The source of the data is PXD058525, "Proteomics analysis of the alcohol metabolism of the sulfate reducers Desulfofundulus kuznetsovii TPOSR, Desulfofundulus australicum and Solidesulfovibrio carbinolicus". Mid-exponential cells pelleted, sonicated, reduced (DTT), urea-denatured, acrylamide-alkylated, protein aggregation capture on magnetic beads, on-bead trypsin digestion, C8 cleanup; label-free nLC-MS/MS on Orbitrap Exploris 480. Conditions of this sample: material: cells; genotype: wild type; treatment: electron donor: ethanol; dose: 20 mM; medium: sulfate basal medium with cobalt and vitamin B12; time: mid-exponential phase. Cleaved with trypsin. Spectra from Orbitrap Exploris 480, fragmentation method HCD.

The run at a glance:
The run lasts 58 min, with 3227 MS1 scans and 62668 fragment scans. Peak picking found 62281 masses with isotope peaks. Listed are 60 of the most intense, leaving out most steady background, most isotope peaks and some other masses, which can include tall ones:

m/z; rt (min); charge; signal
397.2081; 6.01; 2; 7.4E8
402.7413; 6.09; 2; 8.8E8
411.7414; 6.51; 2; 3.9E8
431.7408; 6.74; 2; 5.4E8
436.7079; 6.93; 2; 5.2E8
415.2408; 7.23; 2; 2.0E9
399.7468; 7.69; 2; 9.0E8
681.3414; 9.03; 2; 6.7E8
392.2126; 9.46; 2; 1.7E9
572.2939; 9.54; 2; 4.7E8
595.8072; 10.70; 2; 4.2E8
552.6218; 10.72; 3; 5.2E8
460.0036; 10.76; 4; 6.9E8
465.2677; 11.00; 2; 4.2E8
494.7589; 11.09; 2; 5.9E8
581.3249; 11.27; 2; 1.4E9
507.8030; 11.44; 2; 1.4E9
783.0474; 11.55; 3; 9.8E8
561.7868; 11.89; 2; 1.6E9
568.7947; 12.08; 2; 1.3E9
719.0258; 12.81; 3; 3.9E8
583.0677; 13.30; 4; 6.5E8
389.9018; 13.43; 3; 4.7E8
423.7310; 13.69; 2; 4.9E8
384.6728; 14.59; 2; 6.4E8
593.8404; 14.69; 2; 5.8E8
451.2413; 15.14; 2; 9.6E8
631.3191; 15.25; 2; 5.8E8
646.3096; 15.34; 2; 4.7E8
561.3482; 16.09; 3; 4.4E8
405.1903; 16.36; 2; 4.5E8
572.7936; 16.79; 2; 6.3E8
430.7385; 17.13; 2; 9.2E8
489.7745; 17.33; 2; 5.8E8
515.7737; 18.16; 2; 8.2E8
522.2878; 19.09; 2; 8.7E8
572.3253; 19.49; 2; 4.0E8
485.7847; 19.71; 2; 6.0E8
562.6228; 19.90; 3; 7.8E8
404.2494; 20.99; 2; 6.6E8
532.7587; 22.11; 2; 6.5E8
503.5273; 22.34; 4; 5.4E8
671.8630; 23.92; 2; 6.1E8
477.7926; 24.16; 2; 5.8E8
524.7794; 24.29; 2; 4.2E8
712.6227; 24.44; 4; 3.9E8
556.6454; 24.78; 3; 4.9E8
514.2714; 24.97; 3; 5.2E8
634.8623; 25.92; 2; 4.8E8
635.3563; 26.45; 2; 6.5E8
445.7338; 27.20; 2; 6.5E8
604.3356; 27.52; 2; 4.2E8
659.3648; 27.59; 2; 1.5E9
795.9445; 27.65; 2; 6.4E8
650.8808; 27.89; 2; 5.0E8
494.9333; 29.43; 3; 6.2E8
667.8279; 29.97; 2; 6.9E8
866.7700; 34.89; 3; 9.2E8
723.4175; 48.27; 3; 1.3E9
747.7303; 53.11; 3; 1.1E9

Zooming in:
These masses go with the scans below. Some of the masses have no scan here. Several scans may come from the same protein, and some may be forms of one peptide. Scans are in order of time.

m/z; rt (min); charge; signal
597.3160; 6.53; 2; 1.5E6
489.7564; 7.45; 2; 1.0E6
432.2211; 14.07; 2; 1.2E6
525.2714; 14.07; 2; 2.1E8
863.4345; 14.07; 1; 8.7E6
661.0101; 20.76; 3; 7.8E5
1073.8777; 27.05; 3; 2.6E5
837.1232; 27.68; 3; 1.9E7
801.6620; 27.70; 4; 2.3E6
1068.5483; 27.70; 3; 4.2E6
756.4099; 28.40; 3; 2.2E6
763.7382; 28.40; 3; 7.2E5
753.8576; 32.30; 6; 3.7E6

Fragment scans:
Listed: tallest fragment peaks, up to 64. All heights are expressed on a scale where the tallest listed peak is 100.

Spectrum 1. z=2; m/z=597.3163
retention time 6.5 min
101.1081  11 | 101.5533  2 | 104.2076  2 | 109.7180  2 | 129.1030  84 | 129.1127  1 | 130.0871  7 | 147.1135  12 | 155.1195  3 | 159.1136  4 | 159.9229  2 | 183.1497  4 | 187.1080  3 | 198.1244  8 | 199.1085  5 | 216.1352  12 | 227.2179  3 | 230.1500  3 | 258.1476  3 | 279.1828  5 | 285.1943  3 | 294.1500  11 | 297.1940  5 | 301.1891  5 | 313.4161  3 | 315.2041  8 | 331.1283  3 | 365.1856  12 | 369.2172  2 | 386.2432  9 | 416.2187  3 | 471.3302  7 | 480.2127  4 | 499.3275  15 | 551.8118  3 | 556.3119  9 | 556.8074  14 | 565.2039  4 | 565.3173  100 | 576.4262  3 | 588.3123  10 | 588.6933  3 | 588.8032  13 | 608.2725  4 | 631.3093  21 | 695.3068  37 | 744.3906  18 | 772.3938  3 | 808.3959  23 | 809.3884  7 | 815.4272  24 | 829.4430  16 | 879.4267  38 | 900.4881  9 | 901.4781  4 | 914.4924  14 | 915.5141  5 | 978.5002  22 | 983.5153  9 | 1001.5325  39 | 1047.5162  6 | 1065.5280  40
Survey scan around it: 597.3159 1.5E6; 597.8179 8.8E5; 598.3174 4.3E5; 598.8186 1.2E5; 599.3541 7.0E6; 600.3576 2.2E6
Interpretation: KSVALSQDAM[Oxidation]K, probability 99%
Source protein: Molecular chaperone Skp (C3Y92_03375, A0A4P6HIT8, Solidesulfovibrio carbinolicus)
Fragment assignments: 147.1135 y1 +K; 294.1500 y2 +M[Oxidation]; 365.1856 y3 +A; 480.2127 y4 +D; 608.2725 y5 +Q; 695.3068 y6 +S; 808.3959 y7 +L; 879.4267 y8 +A; 978.5002 y9 +V; 1065.5280 y10 +S; 216.1352 b2 +KS; 315.2041 b3 +V; 386.2432 b4 +A; 499.3275 b5 +L; 829.4430 b8 +SQD; 900.4881 b9 +A; 1047.5162 b10 +M[Oxidation]; 129.1030 y1-H2O; 130.0871 y1-NH3; 230.1500 y2-CH4SO; 301.1891 y3-CH4SO; 416.2187 y4-CH4SO; 631.3093 y6-CH4SO; 744.3906 y7-CH4SO; 815.4272 y8-CH4SO; 914.4924 y9-CH4SO; 1001.5325 y10-CH4SO; 198.1244 b2-H2O; 199.1085 b2-NH3; 297.1940 b3-H2O; 369.2172 b4-NH3; 983.5153 b10-CH4SO; 101.1081 a1; 471.3302 a5; 565.3173 parent-CH4SO²⁺; 588.3123 parent-H2O²⁺; 588.8032 parent-NH3²⁺; 159.1136 int. SV-CO; 187.1080 int. SV; 258.1476 int. SVA; 331.1283 int. SQD

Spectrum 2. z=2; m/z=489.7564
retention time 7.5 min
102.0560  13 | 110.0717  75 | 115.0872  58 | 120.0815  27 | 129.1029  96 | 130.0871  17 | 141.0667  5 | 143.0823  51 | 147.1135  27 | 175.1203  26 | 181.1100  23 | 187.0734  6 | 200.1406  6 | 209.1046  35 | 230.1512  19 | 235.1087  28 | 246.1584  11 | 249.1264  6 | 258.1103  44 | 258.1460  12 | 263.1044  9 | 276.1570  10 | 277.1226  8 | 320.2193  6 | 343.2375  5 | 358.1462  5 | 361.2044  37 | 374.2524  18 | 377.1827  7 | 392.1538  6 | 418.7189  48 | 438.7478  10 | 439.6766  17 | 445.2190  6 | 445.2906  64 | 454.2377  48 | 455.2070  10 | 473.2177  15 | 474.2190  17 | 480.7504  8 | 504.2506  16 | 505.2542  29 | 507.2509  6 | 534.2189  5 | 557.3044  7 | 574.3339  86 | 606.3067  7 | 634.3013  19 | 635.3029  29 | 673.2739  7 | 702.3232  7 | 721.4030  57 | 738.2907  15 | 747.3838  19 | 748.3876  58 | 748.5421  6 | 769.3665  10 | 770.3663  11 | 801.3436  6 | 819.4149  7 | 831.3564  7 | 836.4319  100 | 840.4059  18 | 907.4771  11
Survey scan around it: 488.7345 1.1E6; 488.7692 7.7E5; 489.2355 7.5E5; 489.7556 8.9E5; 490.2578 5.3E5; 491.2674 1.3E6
Interpretation: AADFEAKAR, probability 99%
Source protein: Molecular chaperone Skp (C3Y92_03375, A0A4P6HIT8, Solidesulfovibrio carbinolicus)
Fragment assignments: 175.1203 y1 +R; 246.1584 y2 +A; 374.2524 y3 +K; 445.2906 y4 +A; 574.3339 y5 +E; 721.4030 y6 +F; 361.2044 y6²⁺; 836.4319 y7 +D; 418.7189 y7²⁺; 907.4771 y8 +A; 454.2377 y8²⁺; 143.0823 b2 +AA; 258.1103 b3 +D; 534.2189 b5 +FE; 557.3044 y5-NH3; 115.0872 a2; 480.7504 parent-H2O²⁺; 187.0734 int. AD; 200.1406 int. AK; 235.1087 int. DF-CO; 263.1044 int. DF; 102.0560 Imm-E; 120.0815 Imm-F

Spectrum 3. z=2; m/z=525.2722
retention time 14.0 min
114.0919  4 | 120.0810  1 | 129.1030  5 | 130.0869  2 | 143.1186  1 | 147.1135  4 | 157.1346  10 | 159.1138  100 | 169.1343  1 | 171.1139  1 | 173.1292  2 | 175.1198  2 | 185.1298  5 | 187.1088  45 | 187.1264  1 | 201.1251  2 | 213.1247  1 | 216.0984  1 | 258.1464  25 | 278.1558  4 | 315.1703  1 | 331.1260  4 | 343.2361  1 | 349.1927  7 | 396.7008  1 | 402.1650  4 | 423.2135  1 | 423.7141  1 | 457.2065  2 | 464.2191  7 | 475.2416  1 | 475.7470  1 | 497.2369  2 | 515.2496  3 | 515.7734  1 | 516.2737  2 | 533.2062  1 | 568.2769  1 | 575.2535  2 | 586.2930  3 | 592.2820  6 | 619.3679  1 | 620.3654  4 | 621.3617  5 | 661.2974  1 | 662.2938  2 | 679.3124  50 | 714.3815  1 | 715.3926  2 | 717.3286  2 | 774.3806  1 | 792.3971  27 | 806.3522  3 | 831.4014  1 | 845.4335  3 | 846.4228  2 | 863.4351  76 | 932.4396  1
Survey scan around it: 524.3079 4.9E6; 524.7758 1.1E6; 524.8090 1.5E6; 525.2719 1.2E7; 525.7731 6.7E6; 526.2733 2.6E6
Interpretation: SVALSQDAMK, probability 99%
Source protein: Molecular chaperone Skp (C3Y92_03375, A0A4P6HIT8, Solidesulfovibrio carbinolicus)
Fragment assignments: 147.1135 y1 +K; 278.1558 y2 +M; 349.1927 y3 +A; 464.2191 y4 +D; 592.2820 y5 +Q; 679.3124 y6 +S; 792.3971 y7 +L; 396.7008 y7²⁺; 863.4351 y8 +A; 187.1088 b2 +SV; 258.1464 b3 +A; 129.1030 y1-H2O; 130.0869 y1-NH3; 575.2535 y5-NH3; 661.2974 y6-H2O; 774.3806 y7-H2O; 423.2135 y8-H2O²⁺; 159.1138 a2; 143.1186 int. VA-CO; 157.1346 int. AL-CO; 171.1139 int. VA; 173.1292 int. LS-CO; 185.1298 int. AL; 201.1251 int. LS; 216.0984 int. SQ; 331.1260 int. SQD; 402.1650 int. SQDA; 423.7141 y8-H2O²⁺ M+1

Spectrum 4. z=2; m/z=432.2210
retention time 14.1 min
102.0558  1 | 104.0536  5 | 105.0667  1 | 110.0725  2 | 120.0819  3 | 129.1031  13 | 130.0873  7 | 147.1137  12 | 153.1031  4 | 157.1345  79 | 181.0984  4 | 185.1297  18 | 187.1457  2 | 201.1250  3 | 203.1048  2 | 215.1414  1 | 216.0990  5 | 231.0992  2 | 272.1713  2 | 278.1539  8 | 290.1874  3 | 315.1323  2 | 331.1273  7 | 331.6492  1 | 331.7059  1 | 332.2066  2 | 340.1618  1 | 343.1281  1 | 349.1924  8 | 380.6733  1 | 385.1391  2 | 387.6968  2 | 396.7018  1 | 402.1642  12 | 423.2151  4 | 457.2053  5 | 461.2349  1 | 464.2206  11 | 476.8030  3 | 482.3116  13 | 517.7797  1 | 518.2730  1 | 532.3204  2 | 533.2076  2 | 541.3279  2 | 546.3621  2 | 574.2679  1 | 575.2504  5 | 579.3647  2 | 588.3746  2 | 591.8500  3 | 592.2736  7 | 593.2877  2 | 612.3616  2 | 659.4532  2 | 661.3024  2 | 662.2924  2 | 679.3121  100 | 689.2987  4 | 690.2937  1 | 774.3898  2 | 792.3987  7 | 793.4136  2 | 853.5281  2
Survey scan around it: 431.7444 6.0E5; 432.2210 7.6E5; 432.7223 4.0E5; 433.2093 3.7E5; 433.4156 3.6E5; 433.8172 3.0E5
Against scan 3, the neutral mass is about 186.10 Da lighter. The two peak together, so the shorter may have broken off the longer in the ion source. Shared peaks include scan 3's y1, y2, y3, y4, y5, y6, y7 and y7²⁺.
Interpretation: ALSQDAMK, probability 99%
Source protein: Molecular chaperone Skp (C3Y92_03375, A0A4P6HIT8, Solidesulfovibrio carbinolicus)
Fragment assignments: 147.1137 y1 +K; 278.1539 y2 +M; 349.1924 y3 +A; 464.2206 y4 +D; 592.2736 y5 +Q; 679.3121 y6 +S; 340.1618 y6²⁺; 792.3987 y7 +L; 396.7018 y7²⁺; 185.1297 b2 +AL; 129.1031 y1-H2O; 130.0873 y1-NH3; 574.2679 y5-H2O; 575.2504 y5-NH3; 661.3024 y6-H2O; 331.6492 y6-NH3²⁺; 774.3898 y7-H2O; 387.6968 y7-H2O²⁺; 157.1345 a2; 423.2151 parent-H2O²⁺; 201.1250 int. LS; 216.0990 int. SQ; 315.1323 int. QDA; 331.1273 int. SQD; 402.1642 int. SQDA; 104.0536 Imm-M

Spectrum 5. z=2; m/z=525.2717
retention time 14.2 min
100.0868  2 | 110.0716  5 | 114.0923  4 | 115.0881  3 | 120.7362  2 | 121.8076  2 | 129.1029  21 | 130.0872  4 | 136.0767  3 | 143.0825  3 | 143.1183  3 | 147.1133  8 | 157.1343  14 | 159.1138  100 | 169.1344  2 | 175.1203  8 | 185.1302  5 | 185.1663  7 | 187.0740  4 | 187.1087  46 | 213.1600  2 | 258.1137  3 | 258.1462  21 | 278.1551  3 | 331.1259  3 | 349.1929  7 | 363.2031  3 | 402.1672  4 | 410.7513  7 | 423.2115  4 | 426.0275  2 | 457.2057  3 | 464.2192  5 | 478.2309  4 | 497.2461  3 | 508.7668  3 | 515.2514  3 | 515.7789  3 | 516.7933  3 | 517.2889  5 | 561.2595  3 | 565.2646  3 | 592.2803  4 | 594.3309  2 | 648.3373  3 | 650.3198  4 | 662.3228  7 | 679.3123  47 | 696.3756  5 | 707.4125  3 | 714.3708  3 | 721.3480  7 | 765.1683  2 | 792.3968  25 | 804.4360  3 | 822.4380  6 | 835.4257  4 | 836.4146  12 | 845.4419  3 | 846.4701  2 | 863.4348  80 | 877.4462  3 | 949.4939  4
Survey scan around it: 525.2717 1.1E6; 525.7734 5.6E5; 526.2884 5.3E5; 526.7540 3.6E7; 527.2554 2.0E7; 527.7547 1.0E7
The same precursor as scan 3 and at about the same time. Recurring here: that scan's y1, y2, y3, y4, y5, y6, y7 and y8.
Interpretation: SVALSQDAMK, probability 99%
Source protein: Molecular chaperone Skp (C3Y92_03375, A0A4P6HIT8, Solidesulfovibrio carbinolicus)
Fragment assignments: 147.1133 y1 +K; 278.1551 y2 +M; 349.1929 y3 +A; 464.2192 y4 +D; 592.2803 y5 +Q; 679.3123 y6 +S; 792.3968 y7 +L; 863.4348 y8 +A; 187.1087 b2 +SV; 258.1462 b3 +A; 129.1029 y1-H2O; 130.0872 y1-NH3; 423.2115 y8-H2O²⁺; 159.1138 a2; 157.1343 int. AL-CO; 185.1302 int. AL; 187.0740 int. DA; 331.1259 int. SQD; 402.1672 int. SQDA

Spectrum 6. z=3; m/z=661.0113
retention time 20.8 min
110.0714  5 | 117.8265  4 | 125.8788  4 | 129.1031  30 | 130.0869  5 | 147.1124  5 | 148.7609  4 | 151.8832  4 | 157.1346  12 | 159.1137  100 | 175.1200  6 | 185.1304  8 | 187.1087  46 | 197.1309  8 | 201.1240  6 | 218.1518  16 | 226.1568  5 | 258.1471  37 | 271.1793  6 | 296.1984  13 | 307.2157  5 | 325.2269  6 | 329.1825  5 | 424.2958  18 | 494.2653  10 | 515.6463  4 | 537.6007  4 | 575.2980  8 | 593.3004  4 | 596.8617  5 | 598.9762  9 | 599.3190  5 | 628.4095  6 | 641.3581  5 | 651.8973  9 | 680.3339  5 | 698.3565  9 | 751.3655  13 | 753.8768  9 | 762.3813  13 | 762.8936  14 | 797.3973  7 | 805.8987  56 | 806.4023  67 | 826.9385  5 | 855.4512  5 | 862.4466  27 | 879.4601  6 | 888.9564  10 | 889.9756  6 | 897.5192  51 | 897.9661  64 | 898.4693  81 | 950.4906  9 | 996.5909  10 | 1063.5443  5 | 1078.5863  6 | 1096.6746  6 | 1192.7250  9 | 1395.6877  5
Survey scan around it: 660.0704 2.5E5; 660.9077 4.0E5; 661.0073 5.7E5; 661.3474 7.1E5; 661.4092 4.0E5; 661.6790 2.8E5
Against scan 3, the neutral mass is about 931.48 Da heavier. The peaks in common include that scan's b2, b3 and y1. Moved by the same mass, divided by the ion's charge: that scan's y4 to 1395.6877 (y13 here), y7²⁺ to 862.4466 (y16²⁺ here).
Interpretation: SVALSQDAMKAKAADFEAK, probability 99%
Source protein: Molecular chaperone Skp (C3Y92_03375, A0A4P6HIT8, Solidesulfovibrio carbinolicus)
Fragment assignments: 147.1124 y1 +K; 218.1518 y2 +A; 494.2653 y4 +FE; 680.3339 y6 +AD; 751.3655 y7 +A; 879.4601 y8 +K; 950.4906 y9 +A; 1078.5863 y10 +K; 1395.6877 y13 +DAM; 698.3565 y13²⁺; 762.3813 y14²⁺ +Q; 805.8987 y15²⁺ +S; 862.4466 y16²⁺ +L; 575.2980 y16³⁺; 897.9661 y17²⁺ +A; 598.9762 y17³⁺; 187.1087 b2 +SV; 258.1471 b3 +A; 129.1031 y1-H2O; 130.0869 y1-NH3; 201.1240 y2-NH3; 329.1825 y3-H2O; 753.8768 y14-NH3²⁺; 797.3973 y15-NH3²⁺; 888.9564 y17-H2O²⁺; 159.1137 a2; 157.1346 int. AL-CO; 185.1304 int. AL; 271.1793 int. AKA; 806.4023 y15²⁺ M+1; 898.4693 y17²⁺ M+1
Probable second peptide in the scan: KPVVPGDQLVLR [z=2] - 175.1200 y1; 226.1568 b2; 325.2269 b3; 424.2958 b4; 897.5192 y8; 996.5909 y9

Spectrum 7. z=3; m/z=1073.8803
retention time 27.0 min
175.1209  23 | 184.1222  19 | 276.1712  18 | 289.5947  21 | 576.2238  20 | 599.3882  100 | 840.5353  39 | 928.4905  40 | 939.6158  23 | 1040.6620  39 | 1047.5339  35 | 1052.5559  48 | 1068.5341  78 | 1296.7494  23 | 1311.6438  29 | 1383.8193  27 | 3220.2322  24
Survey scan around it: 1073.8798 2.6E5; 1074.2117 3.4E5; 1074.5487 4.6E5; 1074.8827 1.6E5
Interpretation: YM[Oxidation]EDRNKLQQEEQQSQQTVLQPLLTR, probability 90%
Source protein: Molecular chaperone Skp (C3Y92_03375, A0A4P6HIT8, Solidesulfovibrio carbinolicus)
Fragment assignments: 175.1209 y1 +R; 276.1712 y2 +T; 599.3882 y5 +PLL; 840.5353 y7 +LQ; 939.6158 y8 +V; 1040.6620 y9 +T; 1296.7494 y11 +QQ; 1383.8193 y12 +S; 1052.5559 parent-CH4SO³⁺

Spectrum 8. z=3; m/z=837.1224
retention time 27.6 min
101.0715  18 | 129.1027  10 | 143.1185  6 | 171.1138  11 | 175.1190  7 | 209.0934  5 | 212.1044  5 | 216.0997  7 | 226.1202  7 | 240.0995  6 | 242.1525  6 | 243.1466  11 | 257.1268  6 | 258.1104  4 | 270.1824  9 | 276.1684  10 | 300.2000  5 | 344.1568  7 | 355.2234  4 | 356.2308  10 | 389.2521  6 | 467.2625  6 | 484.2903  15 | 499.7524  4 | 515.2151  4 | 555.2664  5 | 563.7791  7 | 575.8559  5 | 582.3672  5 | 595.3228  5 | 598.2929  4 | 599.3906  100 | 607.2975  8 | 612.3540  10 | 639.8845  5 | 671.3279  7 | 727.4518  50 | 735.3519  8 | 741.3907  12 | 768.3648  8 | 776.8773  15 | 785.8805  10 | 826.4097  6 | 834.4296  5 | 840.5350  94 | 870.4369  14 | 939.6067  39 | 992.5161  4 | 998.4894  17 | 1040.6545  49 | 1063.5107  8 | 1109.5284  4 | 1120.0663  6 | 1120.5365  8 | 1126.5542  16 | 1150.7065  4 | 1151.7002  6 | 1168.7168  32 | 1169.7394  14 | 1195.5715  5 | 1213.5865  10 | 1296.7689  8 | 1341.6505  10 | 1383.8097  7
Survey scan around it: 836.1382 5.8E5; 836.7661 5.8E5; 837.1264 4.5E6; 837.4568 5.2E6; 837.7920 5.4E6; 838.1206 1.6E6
Against scan 7, the neutral mass is about 710.27 Da lighter. The peaks in common include that scan's y1, y2, y5, y7, y8, y9, y11 and y12.
Interpretation: NKLQQEEQQSQQTVLQPLLTR, probability 99%
Source protein: Molecular chaperone Skp (C3Y92_03375, A0A4P6HIT8, Solidesulfovibrio carbinolicus)
Fragment assignments: 175.1190 y1 +R; 276.1684 y2 +T; 389.2521 y3 +L; 599.3906 y5 +PL; 300.2000 y5²⁺; 727.4518 y6 +Q; 840.5350 y7 +L; 939.6067 y8 +V; 1040.6545 y9 +T; 1168.7168 y10 +Q; 1296.7689 y11 +Q; 1383.8097 y12 +S; 243.1466 b2 +NK; 356.2308 b3 +L; 484.2903 b4 +Q; 612.3540 b5 +Q; 741.3907 b6 +E; 870.4369 b7 +E; 998.4894 b8 +Q; 499.7524 b8²⁺; 1126.5542 b9 +Q; 563.7791 b9²⁺; 1213.5865 b10 +S; 607.2975 b10²⁺; 1341.6505 b11 +Q; 671.3279 b11²⁺; 735.3519 b12²⁺ +Q; 785.8805 b13²⁺ +T; 582.3672 y5-NH3; 355.2234 y6-H2O²⁺; 1150.7065 y10-H2O; 575.8559 y10-H2O²⁺; 639.8845 y11-H2O²⁺; 226.1202 b2-NH3; 467.2625 b4-NH3; 595.3228 b5-NH3; 1109.5284 b9-NH3; 555.2664 b9-NH3²⁺; 1195.5715 b10-H2O; 598.2929 b10-H2O²⁺; 776.8773 b13-H2O²⁺; 826.4097 b14-H2O²⁺; 216.0997 int. QS; 240.0995 int. QE-H2O; 242.1525 int. LQ; 257.1268 int. QQ; 258.1104 int. QE; 344.1568 int. QQS; 515.2151 int. QQEE; 101.0715 Imm-Q

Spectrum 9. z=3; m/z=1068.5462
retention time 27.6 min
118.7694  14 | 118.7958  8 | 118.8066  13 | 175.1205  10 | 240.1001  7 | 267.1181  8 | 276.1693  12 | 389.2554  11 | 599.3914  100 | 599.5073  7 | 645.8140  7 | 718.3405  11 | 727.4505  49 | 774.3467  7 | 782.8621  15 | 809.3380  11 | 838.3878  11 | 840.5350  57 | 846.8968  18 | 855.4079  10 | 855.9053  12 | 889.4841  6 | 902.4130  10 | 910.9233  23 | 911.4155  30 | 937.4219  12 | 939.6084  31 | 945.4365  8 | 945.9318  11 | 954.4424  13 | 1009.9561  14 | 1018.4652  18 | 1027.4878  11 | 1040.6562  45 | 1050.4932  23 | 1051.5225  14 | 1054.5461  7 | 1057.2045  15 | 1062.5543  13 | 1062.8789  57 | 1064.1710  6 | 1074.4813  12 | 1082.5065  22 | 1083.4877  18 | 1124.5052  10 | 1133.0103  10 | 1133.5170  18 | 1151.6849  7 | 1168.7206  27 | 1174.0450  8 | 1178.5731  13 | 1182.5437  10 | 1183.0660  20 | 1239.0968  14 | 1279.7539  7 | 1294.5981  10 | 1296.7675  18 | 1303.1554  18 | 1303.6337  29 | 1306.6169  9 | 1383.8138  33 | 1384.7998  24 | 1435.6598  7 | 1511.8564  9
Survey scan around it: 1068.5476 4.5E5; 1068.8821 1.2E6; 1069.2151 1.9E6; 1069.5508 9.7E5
Compared with scan 7, the neutral mass is about 16.00 Da lighter. Recurring here: that scan's y1, y2, y5, y7, y8, y9, y11 and y12.
Interpretation: YMEDRNKLQQEEQQSQQTVLQPLLTR, probability 99%
Source protein: Molecular chaperone Skp (C3Y92_03375, A0A4P6HIT8, Solidesulfovibrio carbinolicus)
Fragment assignments: 175.1205 y1 +R; 276.1693 y2 +T; 389.2554 y3 +L; 599.3914 y5 +PL; 727.4505 y6 +Q; 840.5350 y7 +L; 939.6084 y8 +V; 1040.6562 y9 +T; 1168.7206 y10 +Q; 1296.7675 y11 +Q; 1383.8138 y12 +S; 1511.8564 y13 +Q; 809.3380 b6; 937.4219 b7 +K; 1050.4932 b8 +L; 1178.5731 b9 +Q; 1306.6169 b10 +Q; 1435.6598 b11 +E; 718.3405 b11²⁺; 782.8621 b12²⁺ +E; 846.8968 b13²⁺ +Q; 910.9233 b14²⁺ +Q; 954.4424 b15²⁺ +S; 1018.4652 b16²⁺ +Q; 1082.5065 b17²⁺ +Q; 1133.0103 b18²⁺ +T; 1182.5437 b19²⁺ +V; 1239.0968 b20²⁺ +L; 1151.6849 y10-NH3; 1279.7539 y11-NH3; 774.3467 b12-NH3²⁺; 838.3878 b13-NH3²⁺; 902.4130 b14-NH3²⁺; 945.4365 b15-H2O²⁺; 945.9318 b15-NH3²⁺; 1009.9561 b16-NH3²⁺; 1124.5052 b18-NH3²⁺; 1174.0450 b19-NH3²⁺; 1294.5981 b21-NH3²⁺; 267.1181 a2; 1062.5543 parent-H2O³⁺; 1062.8789 parent-NH3³⁺; 1133.5170 b18²⁺ M+1

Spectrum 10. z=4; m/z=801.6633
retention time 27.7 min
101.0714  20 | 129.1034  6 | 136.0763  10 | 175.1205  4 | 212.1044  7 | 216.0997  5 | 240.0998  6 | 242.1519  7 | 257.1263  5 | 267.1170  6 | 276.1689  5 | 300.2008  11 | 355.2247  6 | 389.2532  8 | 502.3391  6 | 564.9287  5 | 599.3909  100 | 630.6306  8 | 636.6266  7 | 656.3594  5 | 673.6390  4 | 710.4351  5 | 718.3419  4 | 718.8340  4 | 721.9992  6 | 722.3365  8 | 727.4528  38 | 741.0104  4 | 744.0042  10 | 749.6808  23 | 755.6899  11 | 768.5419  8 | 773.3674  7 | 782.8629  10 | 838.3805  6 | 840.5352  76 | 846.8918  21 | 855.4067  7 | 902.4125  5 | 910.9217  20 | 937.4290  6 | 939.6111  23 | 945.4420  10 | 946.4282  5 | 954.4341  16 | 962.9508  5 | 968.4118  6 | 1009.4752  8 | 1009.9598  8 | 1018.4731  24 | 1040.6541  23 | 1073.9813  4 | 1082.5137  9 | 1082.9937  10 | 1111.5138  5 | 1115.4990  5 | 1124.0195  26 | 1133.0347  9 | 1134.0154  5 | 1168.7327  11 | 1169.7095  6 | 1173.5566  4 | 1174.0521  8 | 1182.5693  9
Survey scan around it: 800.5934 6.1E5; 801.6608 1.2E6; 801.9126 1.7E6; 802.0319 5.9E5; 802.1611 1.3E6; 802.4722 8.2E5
The same neutral mass as scan 9, in a different charge state and at about the same time. Shared peaks include that scan's y1, y2, y3, y5, y6, y7, y8 and y9.
Interpretation: YMEDRNKLQQEEQQSQQTVLQPLLTR, probability 99%
Source protein: Molecular chaperone Skp (C3Y92_03375, A0A4P6HIT8, Solidesulfovibrio carbinolicus)
Fragment assignments: 175.1205 y1 +R; 276.1689 y2 +T; 389.2532 y3 +L; 502.3391 y4 +L; 599.3909 y5 +P; 300.2008 y5²⁺; 727.4528 y6 +Q; 840.5352 y7 +L; 939.6111 y8 +V; 1040.6541 y9 +T; 937.4290 b7; 718.3419 b11²⁺; 782.8629 b12²⁺ +E; 846.8918 b13²⁺ +Q; 564.9287 b13³⁺; 910.9217 b14²⁺ +Q; 954.4341 b15²⁺ +S; 636.6266 b15³⁺; 1018.4731 b16²⁺ +Q; 1082.5137 b17²⁺ +Q; 721.9992 b17³⁺; 1133.0347 b18²⁺ +T; 755.6899 b18³⁺; 1182.5693 b19²⁺ +V; 710.4351 y6-NH3; 355.2247 y6-H2O²⁺; 838.3805 b13-NH3²⁺; 902.4125 b14-NH3²⁺; 945.4420 b15-H2O²⁺; 1009.4752 b16-H2O²⁺; 1009.9598 b16-NH3²⁺; 1073.9813 b17-NH3²⁺; 1124.0195 b18-H2O²⁺; 1173.5566 b19-H2O²⁺; 1174.0521 b19-NH3²⁺; 267.1170 a2; 216.0997 int. QS; 242.1519 int. LQ; 257.1263 int. QQ; 101.0714 Imm-Q; 136.0763 Imm-Y; 722.3365 b17³⁺ M+1

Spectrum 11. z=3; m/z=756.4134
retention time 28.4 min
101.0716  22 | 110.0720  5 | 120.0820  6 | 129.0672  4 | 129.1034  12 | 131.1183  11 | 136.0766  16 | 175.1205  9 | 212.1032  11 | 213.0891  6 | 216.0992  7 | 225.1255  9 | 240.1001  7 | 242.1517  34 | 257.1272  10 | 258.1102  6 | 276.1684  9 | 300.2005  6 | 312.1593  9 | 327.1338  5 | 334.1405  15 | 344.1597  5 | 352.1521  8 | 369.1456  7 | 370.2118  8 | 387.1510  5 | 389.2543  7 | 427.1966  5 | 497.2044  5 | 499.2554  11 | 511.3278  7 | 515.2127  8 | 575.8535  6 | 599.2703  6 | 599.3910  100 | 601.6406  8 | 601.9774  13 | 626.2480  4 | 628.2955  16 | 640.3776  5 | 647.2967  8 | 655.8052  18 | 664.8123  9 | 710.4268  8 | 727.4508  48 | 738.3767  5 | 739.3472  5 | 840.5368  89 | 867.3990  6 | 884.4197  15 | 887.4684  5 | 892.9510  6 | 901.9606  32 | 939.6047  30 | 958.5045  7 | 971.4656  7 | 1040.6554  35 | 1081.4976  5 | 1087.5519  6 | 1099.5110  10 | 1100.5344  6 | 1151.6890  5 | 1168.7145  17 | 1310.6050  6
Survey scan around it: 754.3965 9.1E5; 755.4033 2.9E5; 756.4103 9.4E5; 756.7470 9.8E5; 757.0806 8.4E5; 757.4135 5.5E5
Relative to scan 8, the neutral mass is about 242.13 Da lighter. Recurring here: that scan's y3, y5, y5²⁺, y6, y7, y8, y9 and y10. Moved by the same mass: scan 8's b6 to 499.2554 (b4 here), b7 to 628.2955 (b5 here), b9 to 884.4197 (b7 here), b11 to 1099.5110 (b9 here).
Interpretation: LQQEEQQSQQTVLQPLLTR, probability 99%
Source protein: Molecular chaperone Skp (C3Y92_03375, A0A4P6HIT8, Solidesulfovibrio carbinolicus)
Fragment assignments: 175.1205 y1 +R; 276.1684 y2 +T; 389.2543 y3 +L; 599.3910 y5 +PL; 300.2005 y5²⁺; 727.4508 y6 +Q; 840.5368 y7 +L; 939.6047 y8 +V; 1040.6554 y9 +T; 1168.7145 y10 +Q; 242.1517 b2 +LQ; 370.2118 b3 +Q; 499.2554 b4 +E; 628.2955 b5 +E; 884.4197 b7 +QQ; 1099.5110 b9 +SQ; 710.4268 y6-NH3; 1151.6890 y10-NH3; 575.8535 y10-H2O²⁺; 640.3776 y11-NH3²⁺; 225.1255 b2-NH3; 867.3990 b7-NH3; 1081.4976 b9-H2O; 1310.6050 b11-H2O; 216.0992 int. QS; 240.1001 int. QE-H2O; 257.1272 int. QQ; 258.1102 int. QE; 344.1597 int. QQS; 369.1456 int. QEE-H2O; 387.1510 int. QEE; 515.2127 int. QQEE; 101.0716 Imm-Q

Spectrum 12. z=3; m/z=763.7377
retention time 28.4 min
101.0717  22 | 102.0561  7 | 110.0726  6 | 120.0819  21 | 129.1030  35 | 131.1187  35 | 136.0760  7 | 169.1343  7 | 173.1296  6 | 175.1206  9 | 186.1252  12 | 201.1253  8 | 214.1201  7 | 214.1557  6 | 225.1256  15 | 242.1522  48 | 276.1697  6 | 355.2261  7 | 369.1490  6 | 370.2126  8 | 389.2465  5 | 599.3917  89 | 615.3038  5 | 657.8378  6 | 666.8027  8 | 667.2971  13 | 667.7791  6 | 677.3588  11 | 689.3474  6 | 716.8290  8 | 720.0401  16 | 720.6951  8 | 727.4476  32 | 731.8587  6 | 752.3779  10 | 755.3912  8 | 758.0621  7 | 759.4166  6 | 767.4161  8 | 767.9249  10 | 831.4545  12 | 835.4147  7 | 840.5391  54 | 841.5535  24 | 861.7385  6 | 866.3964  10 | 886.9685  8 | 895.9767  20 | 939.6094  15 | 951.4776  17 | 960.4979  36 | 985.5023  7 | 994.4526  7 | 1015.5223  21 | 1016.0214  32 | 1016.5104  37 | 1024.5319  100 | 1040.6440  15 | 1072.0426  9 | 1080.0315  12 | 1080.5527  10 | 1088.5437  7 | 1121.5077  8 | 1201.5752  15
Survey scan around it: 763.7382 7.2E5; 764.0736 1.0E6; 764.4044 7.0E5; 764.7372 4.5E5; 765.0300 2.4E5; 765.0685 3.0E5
Interpretation: unknown

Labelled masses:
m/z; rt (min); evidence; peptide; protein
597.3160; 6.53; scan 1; KSVALSQDAM[Oxidation]K; Molecular chaperone Skp (A0A4P6HIT8)
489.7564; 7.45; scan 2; AADFEAKAR; Molecular chaperone Skp (A0A4P6HIT8)
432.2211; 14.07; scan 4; ALSQDAMK; Molecular chaperone Skp (A0A4P6HIT8)
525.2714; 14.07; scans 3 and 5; SVALSQDAMK; Molecular chaperone Skp (A0A4P6HIT8)
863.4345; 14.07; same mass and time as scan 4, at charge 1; ALSQDAMK; Molecular chaperone Skp (A0A4P6HIT8)
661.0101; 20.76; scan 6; SVALSQDAMKAKAADFEAK; Molecular chaperone Skp (A0A4P6HIT8)
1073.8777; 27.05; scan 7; YM[Oxidation]EDRNKLQQEEQQSQQTVLQPLLTR; Molecular chaperone Skp (A0A4P6HIT8)
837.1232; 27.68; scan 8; NKLQQEEQQSQQTVLQPLLTR; Molecular chaperone Skp (A0A4P6HIT8)
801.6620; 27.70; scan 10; YMEDRNKLQQEEQQSQQTVLQPLLTR; Molecular chaperone Skp (A0A4P6HIT8)
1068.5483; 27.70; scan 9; YMEDRNKLQQEEQQSQQTVLQPLLTR; Molecular chaperone Skp (A0A4P6HIT8)
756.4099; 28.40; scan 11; LQQEEQQSQQTVLQPLLTR; Molecular chaperone Skp (A0A4P6HIT8)
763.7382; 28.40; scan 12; no label; -
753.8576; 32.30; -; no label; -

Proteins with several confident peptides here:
- Scans 1, 2, 3, 4, 5, 6, 7, 8, 9, 10 and 11: 8 peptides of Molecular chaperone Skp (C3Y92_03375, A0A4P6HIT8, Solidesulfovibrio carbinolicus). These scans cover residues 76-97 and 99-124 of its 168 residues.